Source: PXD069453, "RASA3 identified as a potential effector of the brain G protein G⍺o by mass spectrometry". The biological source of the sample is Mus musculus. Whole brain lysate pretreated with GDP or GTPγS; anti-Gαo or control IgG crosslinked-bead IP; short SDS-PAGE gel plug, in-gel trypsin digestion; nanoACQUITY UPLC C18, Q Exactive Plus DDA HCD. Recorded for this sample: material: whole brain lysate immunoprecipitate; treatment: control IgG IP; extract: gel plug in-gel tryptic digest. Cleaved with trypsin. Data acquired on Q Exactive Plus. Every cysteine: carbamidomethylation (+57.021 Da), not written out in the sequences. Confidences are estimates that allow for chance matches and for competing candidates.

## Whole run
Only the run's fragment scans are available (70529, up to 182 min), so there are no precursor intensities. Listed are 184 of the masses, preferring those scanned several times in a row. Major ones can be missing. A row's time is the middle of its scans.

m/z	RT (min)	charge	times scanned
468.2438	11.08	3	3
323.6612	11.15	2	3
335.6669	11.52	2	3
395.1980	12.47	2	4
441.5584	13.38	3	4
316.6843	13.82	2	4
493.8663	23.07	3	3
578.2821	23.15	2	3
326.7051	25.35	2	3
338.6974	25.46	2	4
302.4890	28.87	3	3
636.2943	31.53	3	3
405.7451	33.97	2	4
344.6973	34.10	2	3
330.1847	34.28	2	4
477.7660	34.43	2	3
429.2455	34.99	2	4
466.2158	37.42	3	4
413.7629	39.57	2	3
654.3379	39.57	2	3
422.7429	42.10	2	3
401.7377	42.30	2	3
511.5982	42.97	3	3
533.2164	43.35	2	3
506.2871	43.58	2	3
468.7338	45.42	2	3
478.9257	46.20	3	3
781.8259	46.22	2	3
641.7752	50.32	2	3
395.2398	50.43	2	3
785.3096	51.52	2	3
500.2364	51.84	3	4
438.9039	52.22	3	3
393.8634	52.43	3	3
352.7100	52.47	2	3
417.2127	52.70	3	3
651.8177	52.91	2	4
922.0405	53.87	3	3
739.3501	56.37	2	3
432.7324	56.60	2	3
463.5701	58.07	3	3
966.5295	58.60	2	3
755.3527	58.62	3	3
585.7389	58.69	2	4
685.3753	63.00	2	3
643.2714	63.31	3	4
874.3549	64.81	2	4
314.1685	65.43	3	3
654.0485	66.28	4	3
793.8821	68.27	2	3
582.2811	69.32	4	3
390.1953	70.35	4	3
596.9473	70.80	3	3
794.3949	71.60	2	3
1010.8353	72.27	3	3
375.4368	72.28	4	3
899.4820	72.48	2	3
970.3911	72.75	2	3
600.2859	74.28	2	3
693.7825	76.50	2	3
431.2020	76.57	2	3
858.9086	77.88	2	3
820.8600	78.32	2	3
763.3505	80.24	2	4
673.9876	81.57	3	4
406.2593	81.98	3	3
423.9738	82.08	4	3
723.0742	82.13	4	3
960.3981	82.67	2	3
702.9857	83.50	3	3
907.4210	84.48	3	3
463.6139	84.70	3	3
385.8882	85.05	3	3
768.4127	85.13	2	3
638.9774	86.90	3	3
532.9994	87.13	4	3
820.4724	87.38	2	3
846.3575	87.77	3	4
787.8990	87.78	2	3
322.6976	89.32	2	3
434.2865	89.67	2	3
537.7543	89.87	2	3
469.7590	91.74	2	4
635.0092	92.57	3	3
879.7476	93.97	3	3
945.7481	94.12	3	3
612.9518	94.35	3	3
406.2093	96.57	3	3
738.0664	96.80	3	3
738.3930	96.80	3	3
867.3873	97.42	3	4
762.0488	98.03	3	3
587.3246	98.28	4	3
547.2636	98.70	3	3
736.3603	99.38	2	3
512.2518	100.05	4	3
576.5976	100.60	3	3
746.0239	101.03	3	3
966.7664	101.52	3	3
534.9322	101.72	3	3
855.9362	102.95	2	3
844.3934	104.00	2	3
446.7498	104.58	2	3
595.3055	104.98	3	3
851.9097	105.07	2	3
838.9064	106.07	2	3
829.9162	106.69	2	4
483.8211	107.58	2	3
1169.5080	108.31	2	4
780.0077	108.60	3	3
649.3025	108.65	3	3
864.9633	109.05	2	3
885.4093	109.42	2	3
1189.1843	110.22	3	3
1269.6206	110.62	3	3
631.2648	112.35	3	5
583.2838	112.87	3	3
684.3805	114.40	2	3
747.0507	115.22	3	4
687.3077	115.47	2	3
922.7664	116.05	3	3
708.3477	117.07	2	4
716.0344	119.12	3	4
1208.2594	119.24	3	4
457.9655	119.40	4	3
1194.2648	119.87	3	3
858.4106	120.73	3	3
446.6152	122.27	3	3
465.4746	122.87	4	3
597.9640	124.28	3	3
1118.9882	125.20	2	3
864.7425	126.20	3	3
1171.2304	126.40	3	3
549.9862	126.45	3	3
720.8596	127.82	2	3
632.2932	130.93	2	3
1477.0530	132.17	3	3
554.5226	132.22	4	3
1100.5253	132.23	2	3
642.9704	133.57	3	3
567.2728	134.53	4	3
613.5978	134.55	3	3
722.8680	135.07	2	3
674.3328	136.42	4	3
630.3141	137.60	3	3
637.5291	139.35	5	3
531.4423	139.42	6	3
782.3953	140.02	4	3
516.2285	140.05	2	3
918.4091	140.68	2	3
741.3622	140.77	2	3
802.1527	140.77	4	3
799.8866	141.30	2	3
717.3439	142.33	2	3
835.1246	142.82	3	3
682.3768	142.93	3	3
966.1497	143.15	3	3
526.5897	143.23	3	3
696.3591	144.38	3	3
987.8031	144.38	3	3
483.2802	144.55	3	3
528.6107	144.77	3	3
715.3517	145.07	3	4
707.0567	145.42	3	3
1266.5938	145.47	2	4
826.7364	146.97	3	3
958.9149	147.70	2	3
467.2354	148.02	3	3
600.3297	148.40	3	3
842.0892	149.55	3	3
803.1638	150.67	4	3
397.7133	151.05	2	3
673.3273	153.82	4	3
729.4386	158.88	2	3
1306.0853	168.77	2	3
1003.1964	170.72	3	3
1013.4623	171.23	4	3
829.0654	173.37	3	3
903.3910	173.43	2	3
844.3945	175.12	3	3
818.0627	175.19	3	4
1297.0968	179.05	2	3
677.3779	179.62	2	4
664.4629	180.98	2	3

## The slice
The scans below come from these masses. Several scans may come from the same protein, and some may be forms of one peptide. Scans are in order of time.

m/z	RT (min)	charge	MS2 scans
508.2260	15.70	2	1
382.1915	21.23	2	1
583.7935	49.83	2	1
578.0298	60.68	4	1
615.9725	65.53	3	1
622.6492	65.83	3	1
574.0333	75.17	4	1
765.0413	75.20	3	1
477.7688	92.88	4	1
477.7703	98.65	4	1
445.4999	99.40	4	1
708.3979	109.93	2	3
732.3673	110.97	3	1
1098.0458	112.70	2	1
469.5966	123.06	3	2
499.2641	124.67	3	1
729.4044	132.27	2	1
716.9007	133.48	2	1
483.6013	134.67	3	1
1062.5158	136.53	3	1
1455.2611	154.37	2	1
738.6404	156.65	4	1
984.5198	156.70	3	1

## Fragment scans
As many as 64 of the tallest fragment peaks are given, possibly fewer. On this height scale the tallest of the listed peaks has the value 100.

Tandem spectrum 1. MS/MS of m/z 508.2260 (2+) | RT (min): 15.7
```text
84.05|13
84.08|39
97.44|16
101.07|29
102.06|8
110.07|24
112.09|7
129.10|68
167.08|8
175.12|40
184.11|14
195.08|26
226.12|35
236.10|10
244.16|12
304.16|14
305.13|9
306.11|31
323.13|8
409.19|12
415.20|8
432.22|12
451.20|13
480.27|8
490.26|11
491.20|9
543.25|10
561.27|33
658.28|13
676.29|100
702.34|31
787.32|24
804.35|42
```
Labelled peaks: 175.12 y1 +R; 304.16 y2 +E; 432.22 y3 +Q; 561.27 y4 +E; 676.29 y5 +D; 804.35 y6 +Q; 451.20 y7^2+ +P; 415.20 y3-17; 543.25 y4-18; 658.28 y5-18; 787.32 y6-17; 195.08 b2-17; 323.13 b3-17; 184.11 a2; 226.12 int. PQ; 84.05 E-18 immonium; 101.07 Q immonium; 102.06 E immonium; 112.09 R-17 immonium
Possible sequences:
1. NPQDEQER (secure)

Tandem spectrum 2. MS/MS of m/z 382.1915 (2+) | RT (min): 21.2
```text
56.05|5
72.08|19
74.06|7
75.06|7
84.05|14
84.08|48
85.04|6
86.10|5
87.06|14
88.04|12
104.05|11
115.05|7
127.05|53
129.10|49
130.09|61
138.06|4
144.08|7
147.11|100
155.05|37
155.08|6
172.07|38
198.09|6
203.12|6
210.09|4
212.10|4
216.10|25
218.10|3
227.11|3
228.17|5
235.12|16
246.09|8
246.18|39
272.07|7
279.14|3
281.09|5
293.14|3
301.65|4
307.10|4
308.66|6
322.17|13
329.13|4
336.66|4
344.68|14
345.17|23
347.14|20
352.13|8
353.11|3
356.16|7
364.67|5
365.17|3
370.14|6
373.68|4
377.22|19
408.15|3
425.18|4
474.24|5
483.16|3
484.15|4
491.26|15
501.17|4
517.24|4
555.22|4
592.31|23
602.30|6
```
Labelled peaks: 147.11 y1 +K; 246.18 y2 +V; 377.22 y3 +M; 491.26 y4 +N; 592.31 y5 +T; 172.07 b2 +GN; 129.10 y1-18; 130.09 y1-17; 228.17 y2-18; 474.24 y4-17; 344.68 y6-18^2+; 345.17 y6-17^2+; 155.05 b2-17; 370.14 b4-17; 501.17 b5-17; 144.08 a2; 373.68 prec-17^2+; 198.09 int. NT-18; 216.10 int. NT; 218.10 int. NM-28; 246.09 int. NM; 329.13 int. TNM-18; 347.14 int. TNM; 72.08 V immonium; 74.06 T immonium; 84.08 K-17 immonium; 87.06 N immonium; 104.05 M immonium
Possible sequences:
1. GNTNMVK (secure)

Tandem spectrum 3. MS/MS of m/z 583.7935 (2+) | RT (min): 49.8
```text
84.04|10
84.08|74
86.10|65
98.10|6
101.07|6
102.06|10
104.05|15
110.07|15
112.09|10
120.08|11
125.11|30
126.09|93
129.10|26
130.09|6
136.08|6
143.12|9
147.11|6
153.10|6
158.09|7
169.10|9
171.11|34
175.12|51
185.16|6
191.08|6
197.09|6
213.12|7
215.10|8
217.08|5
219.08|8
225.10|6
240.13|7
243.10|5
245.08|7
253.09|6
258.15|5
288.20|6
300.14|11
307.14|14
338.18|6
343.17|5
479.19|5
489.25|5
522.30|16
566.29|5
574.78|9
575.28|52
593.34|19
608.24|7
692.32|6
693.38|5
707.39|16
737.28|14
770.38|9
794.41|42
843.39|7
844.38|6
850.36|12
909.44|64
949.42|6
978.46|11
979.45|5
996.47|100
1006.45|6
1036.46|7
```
Labelled peaks: 175.12 y1 +R; 288.20 y2 +L; 522.30 y4 +SF; 593.34 y5 +A; 707.39 y6 +N; 794.41 y7 +S; 909.44 y8 +D; 996.47 y9 +S; 171.11 b1 +[+42.0106]-K; 258.15 b2 +S; 158.09 y1-17; 978.46 y9-18; 979.45 y9-17; 240.13 b2-18; 143.12 a1; 574.78 prec-18^2+; 575.28 prec-17^2+; 84.08 K-17 immonium; 86.10 L/I immonium; 112.09 R-17 immonium; 120.08 F immonium
Possible sequences:
1. [+42.0106]-KSDSNASFLR (probable)

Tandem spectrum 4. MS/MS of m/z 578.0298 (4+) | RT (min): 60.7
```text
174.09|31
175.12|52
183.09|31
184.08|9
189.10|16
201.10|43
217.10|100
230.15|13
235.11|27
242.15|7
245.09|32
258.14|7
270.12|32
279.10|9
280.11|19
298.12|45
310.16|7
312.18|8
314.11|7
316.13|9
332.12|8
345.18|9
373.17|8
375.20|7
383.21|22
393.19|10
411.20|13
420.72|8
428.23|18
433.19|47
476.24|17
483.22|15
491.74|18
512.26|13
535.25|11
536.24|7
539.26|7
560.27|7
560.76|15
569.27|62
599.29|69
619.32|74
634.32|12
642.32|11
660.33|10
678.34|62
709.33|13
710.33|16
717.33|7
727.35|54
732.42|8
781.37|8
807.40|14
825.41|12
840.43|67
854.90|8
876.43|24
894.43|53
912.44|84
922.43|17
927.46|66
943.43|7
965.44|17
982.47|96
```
Labelled peaks: none made
Possible sequences: unidentified

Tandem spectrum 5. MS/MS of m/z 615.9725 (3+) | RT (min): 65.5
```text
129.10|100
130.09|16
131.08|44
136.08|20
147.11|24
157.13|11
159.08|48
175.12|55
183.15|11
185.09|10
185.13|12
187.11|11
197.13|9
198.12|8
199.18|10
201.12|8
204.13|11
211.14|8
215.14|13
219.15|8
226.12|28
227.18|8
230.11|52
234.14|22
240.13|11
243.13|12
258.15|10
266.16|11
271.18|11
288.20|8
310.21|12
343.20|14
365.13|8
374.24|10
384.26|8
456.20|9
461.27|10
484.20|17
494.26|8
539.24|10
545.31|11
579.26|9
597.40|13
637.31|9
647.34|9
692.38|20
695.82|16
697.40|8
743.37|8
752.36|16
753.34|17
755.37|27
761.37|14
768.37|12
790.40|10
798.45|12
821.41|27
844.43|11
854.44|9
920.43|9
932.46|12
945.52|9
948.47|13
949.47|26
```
Labelled peaks: 147.11 y1 +K; 234.14 y2 +S; 461.27 y4 +VQ; 647.34 y6 +AD; 695.82 y12^2+; 752.36 y13^2+ +L; 844.43 y15^2+ +AL; 159.08 b2 +SA; 230.11 b3 +A; 343.20 b4 +L; 948.47 b9; 129.10 y1-18; 130.09 y1-17; 743.37 y7-18; 131.08 a2
Possible sequences:
1. SAALLLQNDHNADVQSK plus a sodium ion in place of a proton (+21.982 Da), site not determined (probable)

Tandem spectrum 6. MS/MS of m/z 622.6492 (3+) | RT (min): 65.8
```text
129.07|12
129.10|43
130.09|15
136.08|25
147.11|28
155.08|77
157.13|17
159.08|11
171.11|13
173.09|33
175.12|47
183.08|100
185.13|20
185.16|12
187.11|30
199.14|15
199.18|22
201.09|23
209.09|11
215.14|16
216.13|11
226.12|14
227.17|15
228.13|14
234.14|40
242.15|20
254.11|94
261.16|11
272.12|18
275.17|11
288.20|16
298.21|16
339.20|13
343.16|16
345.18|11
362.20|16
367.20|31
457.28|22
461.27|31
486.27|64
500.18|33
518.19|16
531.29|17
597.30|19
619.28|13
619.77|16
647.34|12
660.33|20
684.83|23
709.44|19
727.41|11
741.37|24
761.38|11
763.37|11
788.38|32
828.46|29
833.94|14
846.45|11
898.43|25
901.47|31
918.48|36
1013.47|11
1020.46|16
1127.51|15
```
Relative to scan 5, this peptide measures about 20.03 Da heavier. Shared peaks include scan 5's y1, y2, y4 and y6.
Labelled peaks: 147.11 y1 +K; 234.14 y2 +S; 362.20 y3 +Q; 461.27 y4 +V; 647.34 y6 +AD; 761.38 y7 +N; 898.43 y8 +H; 1127.51 y10 +ND; 684.83 y12^2+ +LQ; 741.37 y13^2+ +L; 201.09 b2 +[+42.0106]-SA; 272.12 b3 +A; 129.10 y1-18; 130.09 y1-17; 216.13 y2-18; 345.18 y3-17; 619.28 y11-18^2+; 619.77 y11-17^2+; 183.08 b2-18; 254.11 b3-18; 367.20 b4-18; 173.09 a2; 298.21 int. ALL; 343.16 int. DVQ
Possible sequences:
1. [+42.0106]-SAALLLQNDHNADVQSK (probable)

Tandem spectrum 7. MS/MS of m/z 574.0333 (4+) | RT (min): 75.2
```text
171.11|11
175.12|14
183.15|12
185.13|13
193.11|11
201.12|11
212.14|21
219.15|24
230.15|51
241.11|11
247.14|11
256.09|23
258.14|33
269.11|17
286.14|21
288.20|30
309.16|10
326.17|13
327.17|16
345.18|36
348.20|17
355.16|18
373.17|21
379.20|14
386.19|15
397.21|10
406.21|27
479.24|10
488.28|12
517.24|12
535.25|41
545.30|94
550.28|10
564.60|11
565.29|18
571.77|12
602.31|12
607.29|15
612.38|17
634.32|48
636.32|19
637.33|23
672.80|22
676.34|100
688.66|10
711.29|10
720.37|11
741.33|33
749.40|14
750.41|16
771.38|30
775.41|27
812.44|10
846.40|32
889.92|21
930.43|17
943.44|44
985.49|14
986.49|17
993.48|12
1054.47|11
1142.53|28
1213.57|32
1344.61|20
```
Labelled peaks: 406.21 y3 +CVK; 535.25 y4 +E; 634.32 y5 +V; 771.38 y6 +H; 386.19 y6^2+; 943.44 y8 +GD; 1142.53 y10 +AQ; 571.77 y10^2+; 1213.57 y11 +A; 607.29 y11^2+; 1344.61 y12 +M; 672.80 y12^2+; 741.33 y13^2+ +H; 846.40 y15^2+ +PL; 564.60 y15^3+; 889.92 y16^2+ +S; 688.66 y19^3+ +N[+0.9840]GL; 230.15 b2 +TK; 345.18 b3 +N[+0.9840]; 258.14 b5^2+ +GL; 602.31 b6 +S; 517.24 y4-18; 1054.47 y9-17; 212.14 b2-18; 327.17 b3-18; 171.11 int. GL; 201.12 int. LS; 241.11 int. HM-28; 269.11 int. HM; 286.14 int. N[+0.9840]GL; 348.20 int. PLH; 373.17 int. N[+0.9840]GLS; 479.24 int. PLHM; 550.28 int. PLHMA
Possible sequences:
1. TKN[+0.9840]GLSPLHMAAQGDHVECVK (secure)

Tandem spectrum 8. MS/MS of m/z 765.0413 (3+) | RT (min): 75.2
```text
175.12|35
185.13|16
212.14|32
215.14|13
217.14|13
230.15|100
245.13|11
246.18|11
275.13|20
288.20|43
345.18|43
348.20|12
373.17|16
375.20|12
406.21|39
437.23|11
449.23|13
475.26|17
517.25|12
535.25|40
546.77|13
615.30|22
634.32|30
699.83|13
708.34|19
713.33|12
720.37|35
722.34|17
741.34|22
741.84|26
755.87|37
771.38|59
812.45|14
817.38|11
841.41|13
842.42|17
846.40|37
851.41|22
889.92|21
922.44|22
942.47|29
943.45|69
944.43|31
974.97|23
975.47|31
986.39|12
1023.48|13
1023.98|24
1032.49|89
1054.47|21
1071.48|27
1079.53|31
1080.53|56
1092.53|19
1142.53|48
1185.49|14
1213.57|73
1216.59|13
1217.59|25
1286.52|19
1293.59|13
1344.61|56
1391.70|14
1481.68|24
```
Same neutral mass as scan 7, in a different charge state and at about the same time. Recurring here: that scan's y5, y6, y10, y11, y12, y13^2+, y15^2+ and y16^2+.
Labelled peaks: 246.18 y2 +VK; 406.21 y3 +C; 535.25 y4 +E; 634.32 y5 +V; 771.38 y6 +H; 1071.48 y9 +QGD; 1142.53 y10 +A; 1213.57 y11 +A; 1344.61 y12 +M; 1481.68 y13 +H; 741.34 y13^2+; 846.40 y15^2+ +PL; 889.92 y16^2+ +S; 974.97 y18^2+ +GL; 1032.49 y19^2+ +N[+0.9840]; 230.15 b2 +TK; 345.18 b3 +N[+0.9840]; 812.45 b8; 475.26 b9^2+ +H; 517.25 y4-18; 1054.47 y9-17; 1023.48 y19-18^2+; 1023.98 y19-17^2+; 212.14 b2-18; 348.20 int. PLH; 373.17 int. N[+0.9840]GLS; 741.84 y13^2+ M+1; 975.47 y18^2+ M+1
Possible sequences:
1. TKN[+0.9840]GLSPLHMAAQGDHVECVK (secure)

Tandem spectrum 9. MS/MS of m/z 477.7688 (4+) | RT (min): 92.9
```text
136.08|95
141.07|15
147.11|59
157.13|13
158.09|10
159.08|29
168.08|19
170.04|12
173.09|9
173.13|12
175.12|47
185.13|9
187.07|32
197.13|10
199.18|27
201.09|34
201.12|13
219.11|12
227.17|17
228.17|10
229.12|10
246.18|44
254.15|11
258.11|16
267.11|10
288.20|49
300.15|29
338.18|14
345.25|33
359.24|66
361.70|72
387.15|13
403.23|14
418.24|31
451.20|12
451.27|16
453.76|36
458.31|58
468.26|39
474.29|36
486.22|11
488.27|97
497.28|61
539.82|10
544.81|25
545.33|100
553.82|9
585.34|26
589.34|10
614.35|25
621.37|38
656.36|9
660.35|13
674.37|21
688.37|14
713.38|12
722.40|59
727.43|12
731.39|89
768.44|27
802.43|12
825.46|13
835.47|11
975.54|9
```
Labelled peaks: 147.11 y1 +K; 246.18 y2 +V; 345.25 y3 +V; 173.13 y3^2+; 474.29 y4 +E; 545.33 y5 +A; 674.37 y6 +Q[+0.9840]; 731.39 y7 +G; 802.43 y8 +A; 722.40 b7; 361.70 b7^2+; 835.47 b8 +I; 418.24 b8^2+; 453.76 b9^2+ +A; 497.28 b10^2+ +S; 553.82 b11^2+ +L; 589.34 b12^2+ +A; 228.17 y2-18; 656.36 y6-18; 713.38 y7-18; 975.54 b10-18; 488.27 b10-18^2+; 544.81 b11-18^2+; 141.07 int. AS-18; 157.13 int. AL-28; 159.08 int. AS; 173.09 int. TA; 185.13 int. AL; 187.07 int. GQ[+0.9840]; 201.09 int. Q[+0.9840]A; 201.12 int. SL; 229.12 int. EV; 258.11 int. AGQ[+0.9840]; 300.15 int. AEV; 387.15 int. GQ[+0.9840]AE
Possible sequences:
1. KGNTALHIASLAGQ[+0.9840]AEVVK (secure)

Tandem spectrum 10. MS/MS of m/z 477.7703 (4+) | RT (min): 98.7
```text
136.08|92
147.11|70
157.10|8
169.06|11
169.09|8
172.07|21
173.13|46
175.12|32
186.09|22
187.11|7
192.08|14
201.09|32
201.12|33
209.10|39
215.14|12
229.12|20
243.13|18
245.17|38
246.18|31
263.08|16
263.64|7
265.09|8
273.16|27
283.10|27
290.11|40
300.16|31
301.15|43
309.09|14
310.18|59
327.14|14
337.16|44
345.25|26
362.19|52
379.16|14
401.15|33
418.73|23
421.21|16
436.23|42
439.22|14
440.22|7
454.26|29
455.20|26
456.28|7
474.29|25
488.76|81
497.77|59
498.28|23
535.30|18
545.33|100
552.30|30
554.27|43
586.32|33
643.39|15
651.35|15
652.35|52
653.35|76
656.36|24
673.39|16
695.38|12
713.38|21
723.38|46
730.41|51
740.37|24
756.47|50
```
The same precursor as scan 9, but 6 min later. A modification may sit on another residue here, which would move the fragments between the two sites. Shared peaks include scan 9's y1, y2, y3, y3^2+, y4 and y5.
Labelled peaks: 147.11 y1 +K; 246.18 y2 +V; 345.25 y3 +V; 173.13 y3^2+; 474.29 y4 +E; 545.33 y5 +A; 673.39 y6 +Q; 730.41 y7 +G; 301.15 b3 +KGN[+0.9840]; 586.32 b6 +TAL; 723.38 b7 +H; 362.19 b7^2+; 418.73 b8^2+ +I; 454.26 b9^2+ +A; 497.77 b10^2+ +S; 456.28 y4-18; 656.36 y6-17; 713.38 y7-17; 488.76 b10-18^2+; 186.09 int. GQ; 201.09 int. AE; 201.12 int. SL; 229.12 int. EV; 300.16 int. AEV
Possible sequences:
1. KGN[+0.9840]TALHIASLAGQAEVVK (probable)

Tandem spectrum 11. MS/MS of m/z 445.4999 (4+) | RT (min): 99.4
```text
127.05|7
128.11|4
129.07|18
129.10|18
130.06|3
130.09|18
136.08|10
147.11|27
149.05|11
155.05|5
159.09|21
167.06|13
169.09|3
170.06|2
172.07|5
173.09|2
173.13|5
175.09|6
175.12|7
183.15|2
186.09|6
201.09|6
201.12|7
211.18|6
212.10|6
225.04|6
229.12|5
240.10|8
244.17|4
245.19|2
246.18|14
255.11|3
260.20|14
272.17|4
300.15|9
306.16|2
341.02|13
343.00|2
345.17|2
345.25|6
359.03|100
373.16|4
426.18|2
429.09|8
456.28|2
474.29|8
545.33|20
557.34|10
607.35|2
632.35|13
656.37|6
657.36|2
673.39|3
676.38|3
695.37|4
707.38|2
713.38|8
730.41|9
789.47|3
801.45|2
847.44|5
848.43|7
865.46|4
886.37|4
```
Relative to scan 9, the neutral mass is about 129.08 Da lighter. The peaks in common include that scan's y1, y2, y3, y3^2+, y4 and y5.
Labelled peaks: 147.11 y1 +K; 246.18 y2 +V; 345.25 y3 +V; 173.13 y3^2+; 474.29 y4 +E; 545.33 y5 +A; 673.39 y6 +Q; 730.41 y7 +G; 801.45 y8 +A; 172.07 b2 +GN; 707.38 b7; 129.10 y1-18; 130.09 y1-17; 456.28 y4-18; 656.37 y6-17; 713.38 y7-17; 155.05 b2-17; 255.11 b3-18; 847.44 b9-18; 848.43 b9-17; 300.15 int. AEV
Possible sequences:
1. GNTALHIASLAGQAEVVK (secure)

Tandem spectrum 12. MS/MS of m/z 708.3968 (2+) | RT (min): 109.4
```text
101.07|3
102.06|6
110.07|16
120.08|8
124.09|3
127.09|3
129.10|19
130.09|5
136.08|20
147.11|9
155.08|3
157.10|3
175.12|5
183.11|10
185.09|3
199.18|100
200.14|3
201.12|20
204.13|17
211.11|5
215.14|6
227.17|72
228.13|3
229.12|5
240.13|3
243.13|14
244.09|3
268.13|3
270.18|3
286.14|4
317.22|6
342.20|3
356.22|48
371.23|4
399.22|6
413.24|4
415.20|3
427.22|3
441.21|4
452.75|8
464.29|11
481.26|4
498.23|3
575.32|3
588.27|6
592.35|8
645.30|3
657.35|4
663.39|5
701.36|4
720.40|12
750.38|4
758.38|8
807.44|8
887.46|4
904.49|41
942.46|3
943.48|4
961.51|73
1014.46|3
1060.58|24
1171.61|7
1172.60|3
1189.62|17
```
Labelled peaks: 147.11 y1 +K; 204.13 y2 +G; 317.22 y3 +L; 464.29 y4 +F; 592.35 y5 +Q; 663.39 y6 +A; 720.40 y7 +G; 807.44 y8 +S; 904.49 y9 +P; 452.75 y9^2+; 961.51 y10 +G; 481.26 y10^2+; 1060.58 y11 +V; 1189.62 y12 +E; 227.17 b2 +LI; 356.22 b3 +E; 129.10 y1-18; 130.09 y1-17; 575.32 y5-17; 887.46 y9-17; 1171.61 y12-18; 1172.60 y12-17; 199.18 a2; 127.09 int. GP-28; 155.08 int. GP; 157.10 int. VG; 185.09 int. PS; 201.12 int. EV-28; 211.11 int. EV-18; 215.14 int. IE-28; 229.12 int. EV; 243.13 int. IE; 268.13 int. EVG-18; 286.14 int. EVG; 342.20 int. IEV; 399.22 int. IEVG; 441.21 int. PSGAQ; 588.27 int. PSGAQF; 101.07 Q immonium; 102.06 E immonium; 120.08 F immonium
Possible sequences:
1. LIEVGPSGAQFLGK (secure)

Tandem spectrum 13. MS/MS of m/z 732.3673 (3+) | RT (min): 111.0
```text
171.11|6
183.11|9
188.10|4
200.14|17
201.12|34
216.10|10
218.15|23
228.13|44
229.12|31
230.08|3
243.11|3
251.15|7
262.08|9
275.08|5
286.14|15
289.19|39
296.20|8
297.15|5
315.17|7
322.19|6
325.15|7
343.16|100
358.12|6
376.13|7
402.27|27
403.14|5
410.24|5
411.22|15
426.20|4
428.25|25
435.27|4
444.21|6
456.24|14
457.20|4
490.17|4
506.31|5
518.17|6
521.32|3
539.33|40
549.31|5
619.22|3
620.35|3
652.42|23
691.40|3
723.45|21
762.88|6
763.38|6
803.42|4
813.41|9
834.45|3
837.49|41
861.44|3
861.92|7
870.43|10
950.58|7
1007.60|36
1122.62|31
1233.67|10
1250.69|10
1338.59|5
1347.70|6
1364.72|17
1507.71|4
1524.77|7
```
Labelled peaks: 218.15 y2 +AK; 289.19 y3 +A; 402.27 y4 +L; 539.33 y5 +H; 652.42 y6 +L; 723.45 y7 +A; 837.49 y8 +N; 950.58 y9 +L; 1007.60 y10 +G; 1122.62 y11 +N[+0.9840]; 1250.69 y12 +Q; 1364.72 y13 +N; 1524.77 y14 +C; 762.88 y14^2+; 813.41 y15^2+ +T; 870.43 y16^2+ +N; 228.13 b3 +GGI; 343.16 b4 +D; 456.24 b5 +I; 201.12 y2-17; 1233.67 y12-17; 1347.70 y13-17; 861.92 y16-17^2+; 325.15 b4-18; 200.14 a3; 315.17 a4; 428.25 a5; 171.11 int. GI; 188.10 int. NT-28; 216.10 int. NT; 229.12 int. ID; 243.11 int. NQ; 251.15 int. LH; 262.08 int. TC; 275.08 int. CN; 286.14 int. GID; 322.19 int. ALH; 358.12 int. NTC-18; 376.13 int. NTC; 403.14 int. CNQ; 435.27 int. ALHL; 444.21 int. DINT; 490.17 int. NTCN; 518.17 int. CNQN[+0.9840]; 763.38 y14^2+ M+1
Possible sequences:
1. GGIDINTCNQN[+0.9840]GLNALHLAAK (secure)

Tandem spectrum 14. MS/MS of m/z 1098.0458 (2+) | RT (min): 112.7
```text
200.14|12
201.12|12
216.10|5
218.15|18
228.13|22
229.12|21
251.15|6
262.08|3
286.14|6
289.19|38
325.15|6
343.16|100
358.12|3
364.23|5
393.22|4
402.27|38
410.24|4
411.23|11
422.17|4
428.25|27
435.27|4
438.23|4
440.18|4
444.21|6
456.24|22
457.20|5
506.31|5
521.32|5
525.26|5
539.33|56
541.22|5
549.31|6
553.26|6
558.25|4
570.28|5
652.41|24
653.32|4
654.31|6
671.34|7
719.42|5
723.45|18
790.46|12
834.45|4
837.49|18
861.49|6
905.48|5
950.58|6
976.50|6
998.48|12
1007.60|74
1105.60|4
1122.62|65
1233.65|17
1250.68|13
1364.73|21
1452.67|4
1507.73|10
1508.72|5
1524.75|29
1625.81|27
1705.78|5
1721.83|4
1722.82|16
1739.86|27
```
The same neutral mass as scan 13, at another charge, but 2 min later. Shared peaks include scan 13's y7, y8, y9, y10, y11, y12, y13 and y14.
Labelled peaks: 218.15 y2 +AK; 289.19 y3 +A; 402.27 y4 +L; 539.33 y5 +H; 652.41 y6 +L; 723.45 y7 +A; 837.49 y8 +N; 950.58 y9 +L; 1007.60 y10 +G; 1122.62 y11 +N[+0.9840]; 1250.68 y12 +Q; 1364.73 y13 +N; 1524.75 y14 +C; 1625.81 y15 +T; 1739.86 y16 +N; 228.13 b3 +GGI; 343.16 b4 +D; 456.24 b5 +I; 570.28 b6 +N; 671.34 b7 +T; 201.12 y2-17; 1105.60 y11-17; 1233.65 y12-17; 1507.73 y14-17; 1721.83 y16-18; 1722.82 y16-17; 325.15 b4-18; 438.23 b5-18; 553.26 b6-17; 653.32 b7-18; 654.31 b7-17; 200.14 a3; 428.25 a5; 216.10 int. NT; 229.12 int. ID; 251.15 int. LH; 262.08 int. TC; 286.14 int. GID; 364.23 int. LHL; 435.27 int. ALHL; 444.21 int. DINT
Possible sequences:
1. GGIDINTCNQN[+0.9840]GLNALHLAAK (secure)

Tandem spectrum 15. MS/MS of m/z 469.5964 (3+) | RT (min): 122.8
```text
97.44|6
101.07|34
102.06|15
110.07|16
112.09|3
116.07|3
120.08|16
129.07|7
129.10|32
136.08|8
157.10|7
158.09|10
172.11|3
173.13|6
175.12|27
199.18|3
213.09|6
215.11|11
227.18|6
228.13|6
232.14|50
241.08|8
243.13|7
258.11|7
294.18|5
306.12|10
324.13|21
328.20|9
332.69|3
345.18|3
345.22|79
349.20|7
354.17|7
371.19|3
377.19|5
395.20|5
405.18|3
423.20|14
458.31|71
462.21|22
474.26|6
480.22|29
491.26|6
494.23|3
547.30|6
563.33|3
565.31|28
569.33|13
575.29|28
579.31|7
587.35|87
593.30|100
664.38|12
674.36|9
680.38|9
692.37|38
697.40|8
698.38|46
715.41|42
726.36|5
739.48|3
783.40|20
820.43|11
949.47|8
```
Labelled peaks: 175.12 y1 +R; 232.14 y2 +G; 345.22 y3 +L; 458.31 y4 +L; 587.35 y5 +E; 294.18 y5^2+; 715.41 y6 +Q; 324.13 b3 +EGH; 423.20 b4 +V; 480.22 b5 +G; 593.30 b6 +L; 692.37 b7 +V; 820.43 b8 +Q; 949.47 b9 +E; 158.09 y1-17; 215.11 y2-17; 328.20 y3-17; 569.33 y5-18; 697.40 y6-18; 698.38 y6-17; 349.20 y6-18^2+; 306.12 b3-18; 405.18 b4-18; 462.21 b5-18; 575.29 b6-18; 674.36 b7-18; 102.06 a1; 395.20 a4; 565.31 a6; 664.38 a7; 129.10 int. VG-28; 157.10 int. VG; 199.18 int. LL-28; 227.18 int. LL; 228.13 int. VQ; 243.13 int. EL; 258.11 int. QE; 371.19 int. QEL; 101.07 Q immonium; 110.07 H immonium; 112.09 R-17 immonium
Possible sequences:
1. EGHVGLVQELLGR (secure)

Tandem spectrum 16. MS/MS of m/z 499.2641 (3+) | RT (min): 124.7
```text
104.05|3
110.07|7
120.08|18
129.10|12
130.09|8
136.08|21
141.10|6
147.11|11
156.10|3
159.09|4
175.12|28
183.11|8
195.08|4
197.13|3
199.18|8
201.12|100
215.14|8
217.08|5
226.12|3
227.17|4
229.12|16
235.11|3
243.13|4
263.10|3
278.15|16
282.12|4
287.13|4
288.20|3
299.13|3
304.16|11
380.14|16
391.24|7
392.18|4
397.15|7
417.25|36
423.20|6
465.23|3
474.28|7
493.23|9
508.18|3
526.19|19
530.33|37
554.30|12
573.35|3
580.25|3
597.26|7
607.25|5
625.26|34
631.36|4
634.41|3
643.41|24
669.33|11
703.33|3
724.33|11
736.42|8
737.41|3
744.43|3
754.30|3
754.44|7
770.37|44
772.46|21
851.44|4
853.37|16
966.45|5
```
Labelled peaks: 175.12 y1 +R; 304.16 y2 +E; 417.25 y3 +L; 530.33 y4 +L; 643.41 y5 +L; 772.46 y6 +E; 282.12 b3 +SGH; 397.15 b4 +D; 526.19 b5 +Q[+0.9840]; 625.26 b6 +V; 724.33 b7 +V; 853.37 b8 +E; 966.45 b9 +L; 287.13 y2-17; 754.44 y6-18; 508.18 b5-18; 607.25 b6-18; 597.26 a6; 110.07 H immonium
Possible sequences:
1. SGHDQ[+0.9840]VVELLLER (secure)

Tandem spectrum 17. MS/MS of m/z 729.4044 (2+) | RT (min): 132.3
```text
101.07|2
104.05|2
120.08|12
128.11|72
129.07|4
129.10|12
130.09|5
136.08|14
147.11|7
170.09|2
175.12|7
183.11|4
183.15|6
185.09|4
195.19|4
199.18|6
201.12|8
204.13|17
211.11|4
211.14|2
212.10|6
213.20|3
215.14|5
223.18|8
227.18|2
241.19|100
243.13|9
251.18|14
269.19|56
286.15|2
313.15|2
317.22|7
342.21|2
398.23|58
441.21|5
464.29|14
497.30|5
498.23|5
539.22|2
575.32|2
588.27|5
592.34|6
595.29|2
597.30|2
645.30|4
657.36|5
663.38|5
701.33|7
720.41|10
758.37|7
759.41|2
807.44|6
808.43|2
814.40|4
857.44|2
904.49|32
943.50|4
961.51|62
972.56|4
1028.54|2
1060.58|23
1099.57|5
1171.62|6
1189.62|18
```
Against scan 12, the neutral mass is about 42.02 Da heavier. Shared peaks include that scan's y5, y6, y7, y8, y9, y10, y11 and y12. Shifted by that mass: that scan's b2 to 269.19, b3 to 398.23.
Labelled peaks: 147.11 y1 +K; 204.13 y2 +G; 317.22 y3 +L; 464.29 y4 +F; 592.34 y5 +Q; 663.38 y6 +A; 720.41 y7 +G; 807.44 y8 +S; 904.49 y9 +P; 961.51 y10 +G; 1060.58 y11 +V; 1189.62 y12 +E; 269.19 b2 +[+42.0106]-LI; 398.23 b3 +E; 497.30 b4 +V; 129.10 y1-18; 130.09 y1-17; 575.32 y5-17; 943.50 y10-18; 1171.62 y12-18; 251.18 b2-18; 128.11 a1; 241.19 a2; 129.07 int. GA; 185.09 int. PS; 215.14 int. IE-28; 243.13 int. IE; 313.15 int. PSGA; 588.27 int. PSGAQF; 101.07 Q immonium; 120.08 F immonium
Possible sequences:
1. [+42.0106]-LIEVGPSGAQFLGK (favoured)

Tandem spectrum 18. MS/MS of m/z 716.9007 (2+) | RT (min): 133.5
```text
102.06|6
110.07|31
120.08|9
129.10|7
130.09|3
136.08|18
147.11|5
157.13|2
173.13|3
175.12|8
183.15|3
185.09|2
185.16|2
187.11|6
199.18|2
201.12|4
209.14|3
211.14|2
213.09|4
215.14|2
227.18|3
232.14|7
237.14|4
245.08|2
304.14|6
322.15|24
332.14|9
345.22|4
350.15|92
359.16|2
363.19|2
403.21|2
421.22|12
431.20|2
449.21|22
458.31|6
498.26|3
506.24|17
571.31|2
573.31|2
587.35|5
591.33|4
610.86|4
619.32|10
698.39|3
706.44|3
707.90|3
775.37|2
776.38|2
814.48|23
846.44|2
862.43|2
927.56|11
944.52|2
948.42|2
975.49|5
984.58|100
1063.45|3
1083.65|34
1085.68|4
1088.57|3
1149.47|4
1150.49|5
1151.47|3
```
Relative to scan 15, this peptide measures about 26.02 Da heavier. Recurring here: that scan's y1, y2, y3, y4 and y5. Moved by the same mass: scan 15's b3 to 350.15, b4 to 449.21, b5 to 506.24, b6 to 619.32, b9 to 975.49.
Labelled peaks: 175.12 y1 +R; 232.14 y2 +G; 345.22 y3 +L; 458.31 y4 +L; 587.35 y5 +E; 814.48 y7 +VQ; 927.56 y8 +L; 984.58 y9 +G; 1083.65 y10 +V; 610.86 y11^2+ +H; 213.09 b2 +[+26.0157]-EG; 350.15 b3 +H; 449.21 b4 +V; 506.24 b5 +G; 619.32 b6 +L; 975.49 b9 +VQE; 1088.57 b10 +L; 698.39 y6-17; 332.14 b3-18; 431.20 b4-18; 185.09 a2; 322.15 a3; 421.22 a4; 591.33 a6; 707.90 prec-18^2+; 199.18 int. LL-28; 209.14 int. HV-28; 227.18 int. LL; 237.14 int. HV; 102.06 E immonium; 110.07 H immonium
Possible sequences:
1. [+26.0157]-EGHVGLVQELLGR (probable)

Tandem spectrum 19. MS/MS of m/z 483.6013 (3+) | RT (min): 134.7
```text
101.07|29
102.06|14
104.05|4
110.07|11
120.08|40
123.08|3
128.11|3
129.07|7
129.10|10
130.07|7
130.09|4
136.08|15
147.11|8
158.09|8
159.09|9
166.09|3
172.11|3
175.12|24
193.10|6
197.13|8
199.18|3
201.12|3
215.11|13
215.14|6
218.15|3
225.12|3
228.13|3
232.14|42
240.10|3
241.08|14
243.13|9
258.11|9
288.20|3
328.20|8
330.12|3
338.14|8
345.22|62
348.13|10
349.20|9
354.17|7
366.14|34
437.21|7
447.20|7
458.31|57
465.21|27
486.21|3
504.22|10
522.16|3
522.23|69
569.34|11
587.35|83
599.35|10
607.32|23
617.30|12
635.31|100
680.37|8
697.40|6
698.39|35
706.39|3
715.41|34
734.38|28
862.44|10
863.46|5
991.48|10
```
Relative to scan 15, this peptide measures about 42.01 Da heavier. Shared peaks include scan 15's y1, y2, y3, y4, y5 and y6. Moved by the same mass: scan 15's b3 to 366.14, b4 to 465.21, b5 to 522.23, b6 to 635.31, b7 to 734.38.
Labelled peaks: 175.12 y1 +R; 232.14 y2 +G; 345.22 y3 +L; 458.31 y4 +L; 587.35 y5 +E; 715.41 y6 +Q; 366.14 b3 +[+42.0106]-EGH; 465.21 b4 +V; 522.23 b5 +G; 635.31 b6 +L; 734.38 b7 +V; 862.44 b8 +Q; 991.48 b9 +E; 158.09 y1-17; 215.11 y2-17; 328.20 y3-17; 569.34 y5-18; 697.40 y6-18; 698.39 y6-17; 349.20 y6-18^2+; 348.13 b3-18; 447.20 b4-18; 504.22 b5-18; 617.30 b6-18; 338.14 a3; 607.32 a6; 706.39 a7; 215.14 int. EL-28; 225.12 int. EL-18; 228.13 int. VQ; 240.10 int. QE-18; 243.13 int. EL; 258.11 int. QE; 101.07 Q immonium; 102.06 E immonium; 110.07 H immonium
Possible sequences:
1. [+42.0106]-EGHVGLVQELLGR (probable)

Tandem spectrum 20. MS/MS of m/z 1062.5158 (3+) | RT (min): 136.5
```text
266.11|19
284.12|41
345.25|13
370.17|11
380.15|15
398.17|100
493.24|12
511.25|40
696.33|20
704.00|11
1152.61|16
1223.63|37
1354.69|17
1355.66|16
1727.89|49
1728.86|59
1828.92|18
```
Labelled peaks: 345.25 y3 +VVK; 1152.61 y10; 1223.63 y11 +A; 1354.69 y12 +M; 1727.89 y15 +PLY; 1828.92 y16 +T; 284.12 b3 +[+26.0157]-EGA; 398.17 b4 +N; 511.25 b5 +I; 696.33 b7 +NA; 266.11 b3-18; 380.15 b4-18; 493.24 b5-18; 370.17 a4
Possible sequences:
1. [+26.0157]-EGANINAQSQNGFTPLYMAAQENHIDVVK (uncertain)

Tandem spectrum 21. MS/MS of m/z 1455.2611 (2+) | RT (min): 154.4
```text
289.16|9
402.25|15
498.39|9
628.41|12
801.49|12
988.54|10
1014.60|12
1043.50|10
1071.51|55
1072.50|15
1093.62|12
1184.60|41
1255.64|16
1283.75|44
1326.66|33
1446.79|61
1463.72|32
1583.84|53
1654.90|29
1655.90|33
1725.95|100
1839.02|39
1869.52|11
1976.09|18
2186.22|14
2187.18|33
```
Labelled peaks: 289.16 y2 +NR; 402.25 y3 +L; 628.41 y5 +LL; 1283.75 y12; 1446.79 y13 +Y; 1583.84 y14 +H; 1654.90 y15 +A; 1725.95 y16 +A; 1839.02 y17 +I; 1976.09 y18 +H; 988.54 y18^2+; 2186.22 y20 +PL; 1093.62 y20^2+; 1071.51 b10; 1184.60 b11 +I; 1255.64 b12 +A; 1326.66 b13 +A; 1463.72 b14 +H; 1655.90 y15 M+1
Possible sequences:
1. TTESGFTPLHIAAHYGNVNVATLLLNR (probable)

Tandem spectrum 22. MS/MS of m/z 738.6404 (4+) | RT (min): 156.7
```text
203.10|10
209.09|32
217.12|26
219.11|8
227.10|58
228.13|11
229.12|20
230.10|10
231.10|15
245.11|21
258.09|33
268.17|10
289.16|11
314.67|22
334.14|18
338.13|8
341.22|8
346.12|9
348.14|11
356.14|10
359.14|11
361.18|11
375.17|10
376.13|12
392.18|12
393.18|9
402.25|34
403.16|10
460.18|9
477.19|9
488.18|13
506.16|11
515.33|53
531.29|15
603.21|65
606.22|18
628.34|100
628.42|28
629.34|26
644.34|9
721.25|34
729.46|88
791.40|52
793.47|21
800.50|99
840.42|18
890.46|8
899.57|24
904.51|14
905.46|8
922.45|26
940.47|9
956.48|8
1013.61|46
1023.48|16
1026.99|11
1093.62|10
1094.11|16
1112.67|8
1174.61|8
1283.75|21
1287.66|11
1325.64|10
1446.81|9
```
Compared with scan 21, the neutral mass is about 42.02 Da heavier. The peaks in common include scan 21's y2, y3, y5, y12, y13 and y20^2+.
Labelled peaks: 289.16 y2 +NR; 402.25 y3 +L; 515.33 y4 +L; 628.42 y5 +L; 729.46 y6 +T; 800.50 y7 +A; 899.57 y8 +V; 1013.61 y9 +N; 1112.67 y10 +V; 1283.75 y12 +GN; 1446.81 y13 +Y; 1093.62 y20^2+; 245.11 b2 +[+42.0106]-TT; 1026.99 b19^2+; 227.10 b2-18; 356.14 b3-18; 217.12 a2; 341.22 int. LLN; 393.18 int. SGFT; 1094.11 y20^2+ M+1
Possible sequences:
1. [+42.0106]-TTESGFTPLHIAAHYGNVNVATLLLNR (probable)

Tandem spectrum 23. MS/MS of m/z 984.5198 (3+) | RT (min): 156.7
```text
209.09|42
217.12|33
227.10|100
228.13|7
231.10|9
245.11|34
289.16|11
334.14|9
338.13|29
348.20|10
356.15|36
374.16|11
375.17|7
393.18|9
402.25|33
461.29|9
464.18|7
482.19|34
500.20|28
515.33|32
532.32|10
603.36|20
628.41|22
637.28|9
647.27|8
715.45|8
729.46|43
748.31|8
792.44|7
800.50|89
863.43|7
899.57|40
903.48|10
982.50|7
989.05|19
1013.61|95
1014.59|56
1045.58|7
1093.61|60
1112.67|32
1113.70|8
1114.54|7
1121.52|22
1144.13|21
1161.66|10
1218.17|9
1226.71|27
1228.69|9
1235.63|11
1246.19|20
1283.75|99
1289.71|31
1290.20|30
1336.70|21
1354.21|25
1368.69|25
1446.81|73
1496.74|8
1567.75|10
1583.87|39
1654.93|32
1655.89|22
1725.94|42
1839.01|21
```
The same neutral mass as scan 22, in a different charge state and at about the same time. The peaks in common include that scan's y6, y7, y8, y9, y10, y12, y13 and y20^2+.
Labelled peaks: 289.16 y2 +NR; 402.25 y3 +L; 515.33 y4 +L; 628.41 y5 +L; 729.46 y6 +T; 800.50 y7 +A; 899.57 y8 +V; 1013.61 y9 +N; 1112.67 y10 +V; 1226.71 y11 +N; 1283.75 y12 +G; 1446.81 y13 +Y; 1583.87 y14 +H; 792.44 y14^2+; 1654.93 y15 +A; 1725.94 y16 +A; 1839.01 y17 +I; 1093.61 y20^2+ +PLH; 1144.13 y21^2+ +T; 1246.19 y23^2+ +GF; 1289.71 y24^2+ +S; 1354.21 y25^2+ +E; 245.11 b2 +[+42.0106]-TT; 374.16 b3 +E; 1368.69 b13; 863.43 b16^2+ +HYG; 227.10 b2-18; 356.15 b3-18; 500.20 b5-18; 647.27 b6-18; 748.31 b7-18; 217.12 a2; 228.13 int. LN; 231.10 int. TE; 348.20 int. PLH; 393.18 int. SGFT; 461.29 int. PLHI; 532.32 int. PLHIA; 603.36 int. PLHIAA
Possible sequences:
1. [+42.0106]-TTESGFTPLHIAAHYGNVNVATLLLNR (probable)

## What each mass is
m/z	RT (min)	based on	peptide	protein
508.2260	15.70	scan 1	NPQDEQER	a variant or close relative of Ank2
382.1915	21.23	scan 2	GNTNMVK	Ank2
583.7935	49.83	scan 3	[+42.0106]-KSDSNASFLR	Ank2
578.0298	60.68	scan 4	no label	-
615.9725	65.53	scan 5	SAALLLQNDHNADVQSK, carrying a sodium ion in place of a proton (+21.982 Da) at an undetermined site	Ank2
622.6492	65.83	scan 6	[+42.0106]-SAALLLQNDHNADVQSK	Ank2
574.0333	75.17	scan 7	TKN[+0.9840]GLSPLHMAAQGDHVECVK	Ank2
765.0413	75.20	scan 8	TKN[+0.9840]GLSPLHMAAQGDHVECVK	Ank2
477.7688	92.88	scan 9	KGNTALHIASLAGQ[+0.9840]AEVVK	Ank2 (or a close relative)
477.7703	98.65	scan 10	KGN[+0.9840]TALHIASLAGQAEVVK	Ank2 (or a close relative)
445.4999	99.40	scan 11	GNTALHIASLAGQAEVVK	Ank2 (or a close relative)
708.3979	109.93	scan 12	LIEVGPSGAQFLGK	a variant or close relative of Ank2
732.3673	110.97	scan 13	GGIDINTCNQN[+0.9840]GLNALHLAAK	Ank2
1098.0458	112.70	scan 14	GGIDINTCNQN[+0.9840]GLNALHLAAK	Ank2
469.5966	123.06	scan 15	EGHVGLVQELLGR	Ank2
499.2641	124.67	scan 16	SGHDQ[+0.9840]VVELLLER	Ank2
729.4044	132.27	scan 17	[+42.0106]-LIEVGPSGAQFLGK (uncertain)	a variant or close relative of Ank2, if the peptide is right
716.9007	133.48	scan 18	[+26.0157]-EGHVGLVQELLGR	Ank2
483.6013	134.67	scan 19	[+42.0106]-EGHVGLVQELLGR	Ank2
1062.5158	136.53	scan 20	[+26.0157]-EGANINAQSQNGFTPLYMAAQENHIDVVK (only a guess)	Ank2, if the peptide is right
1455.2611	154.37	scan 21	TTESGFTPLHIAAHYGNVNVATLLLNR	Ank2
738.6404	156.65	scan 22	[+42.0106]-TTESGFTPLHIAAHYGNVNVATLLLNR	Ank2
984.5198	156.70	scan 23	[+42.0106]-TTESGFTPLHIAAHYGNVNVATLLLNR	Ank2

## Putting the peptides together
- Scans 1, 2, 3, 5, 6, 7, 8, 9, 10, 11, 12, 13, 14, 15, 16, 18, 19, 21, 22 and 23: 12 peptides of Ankyrin-2 (Ank2, Q8C8R3) or of its close relatives. Scans 17 and 20 may belong here too.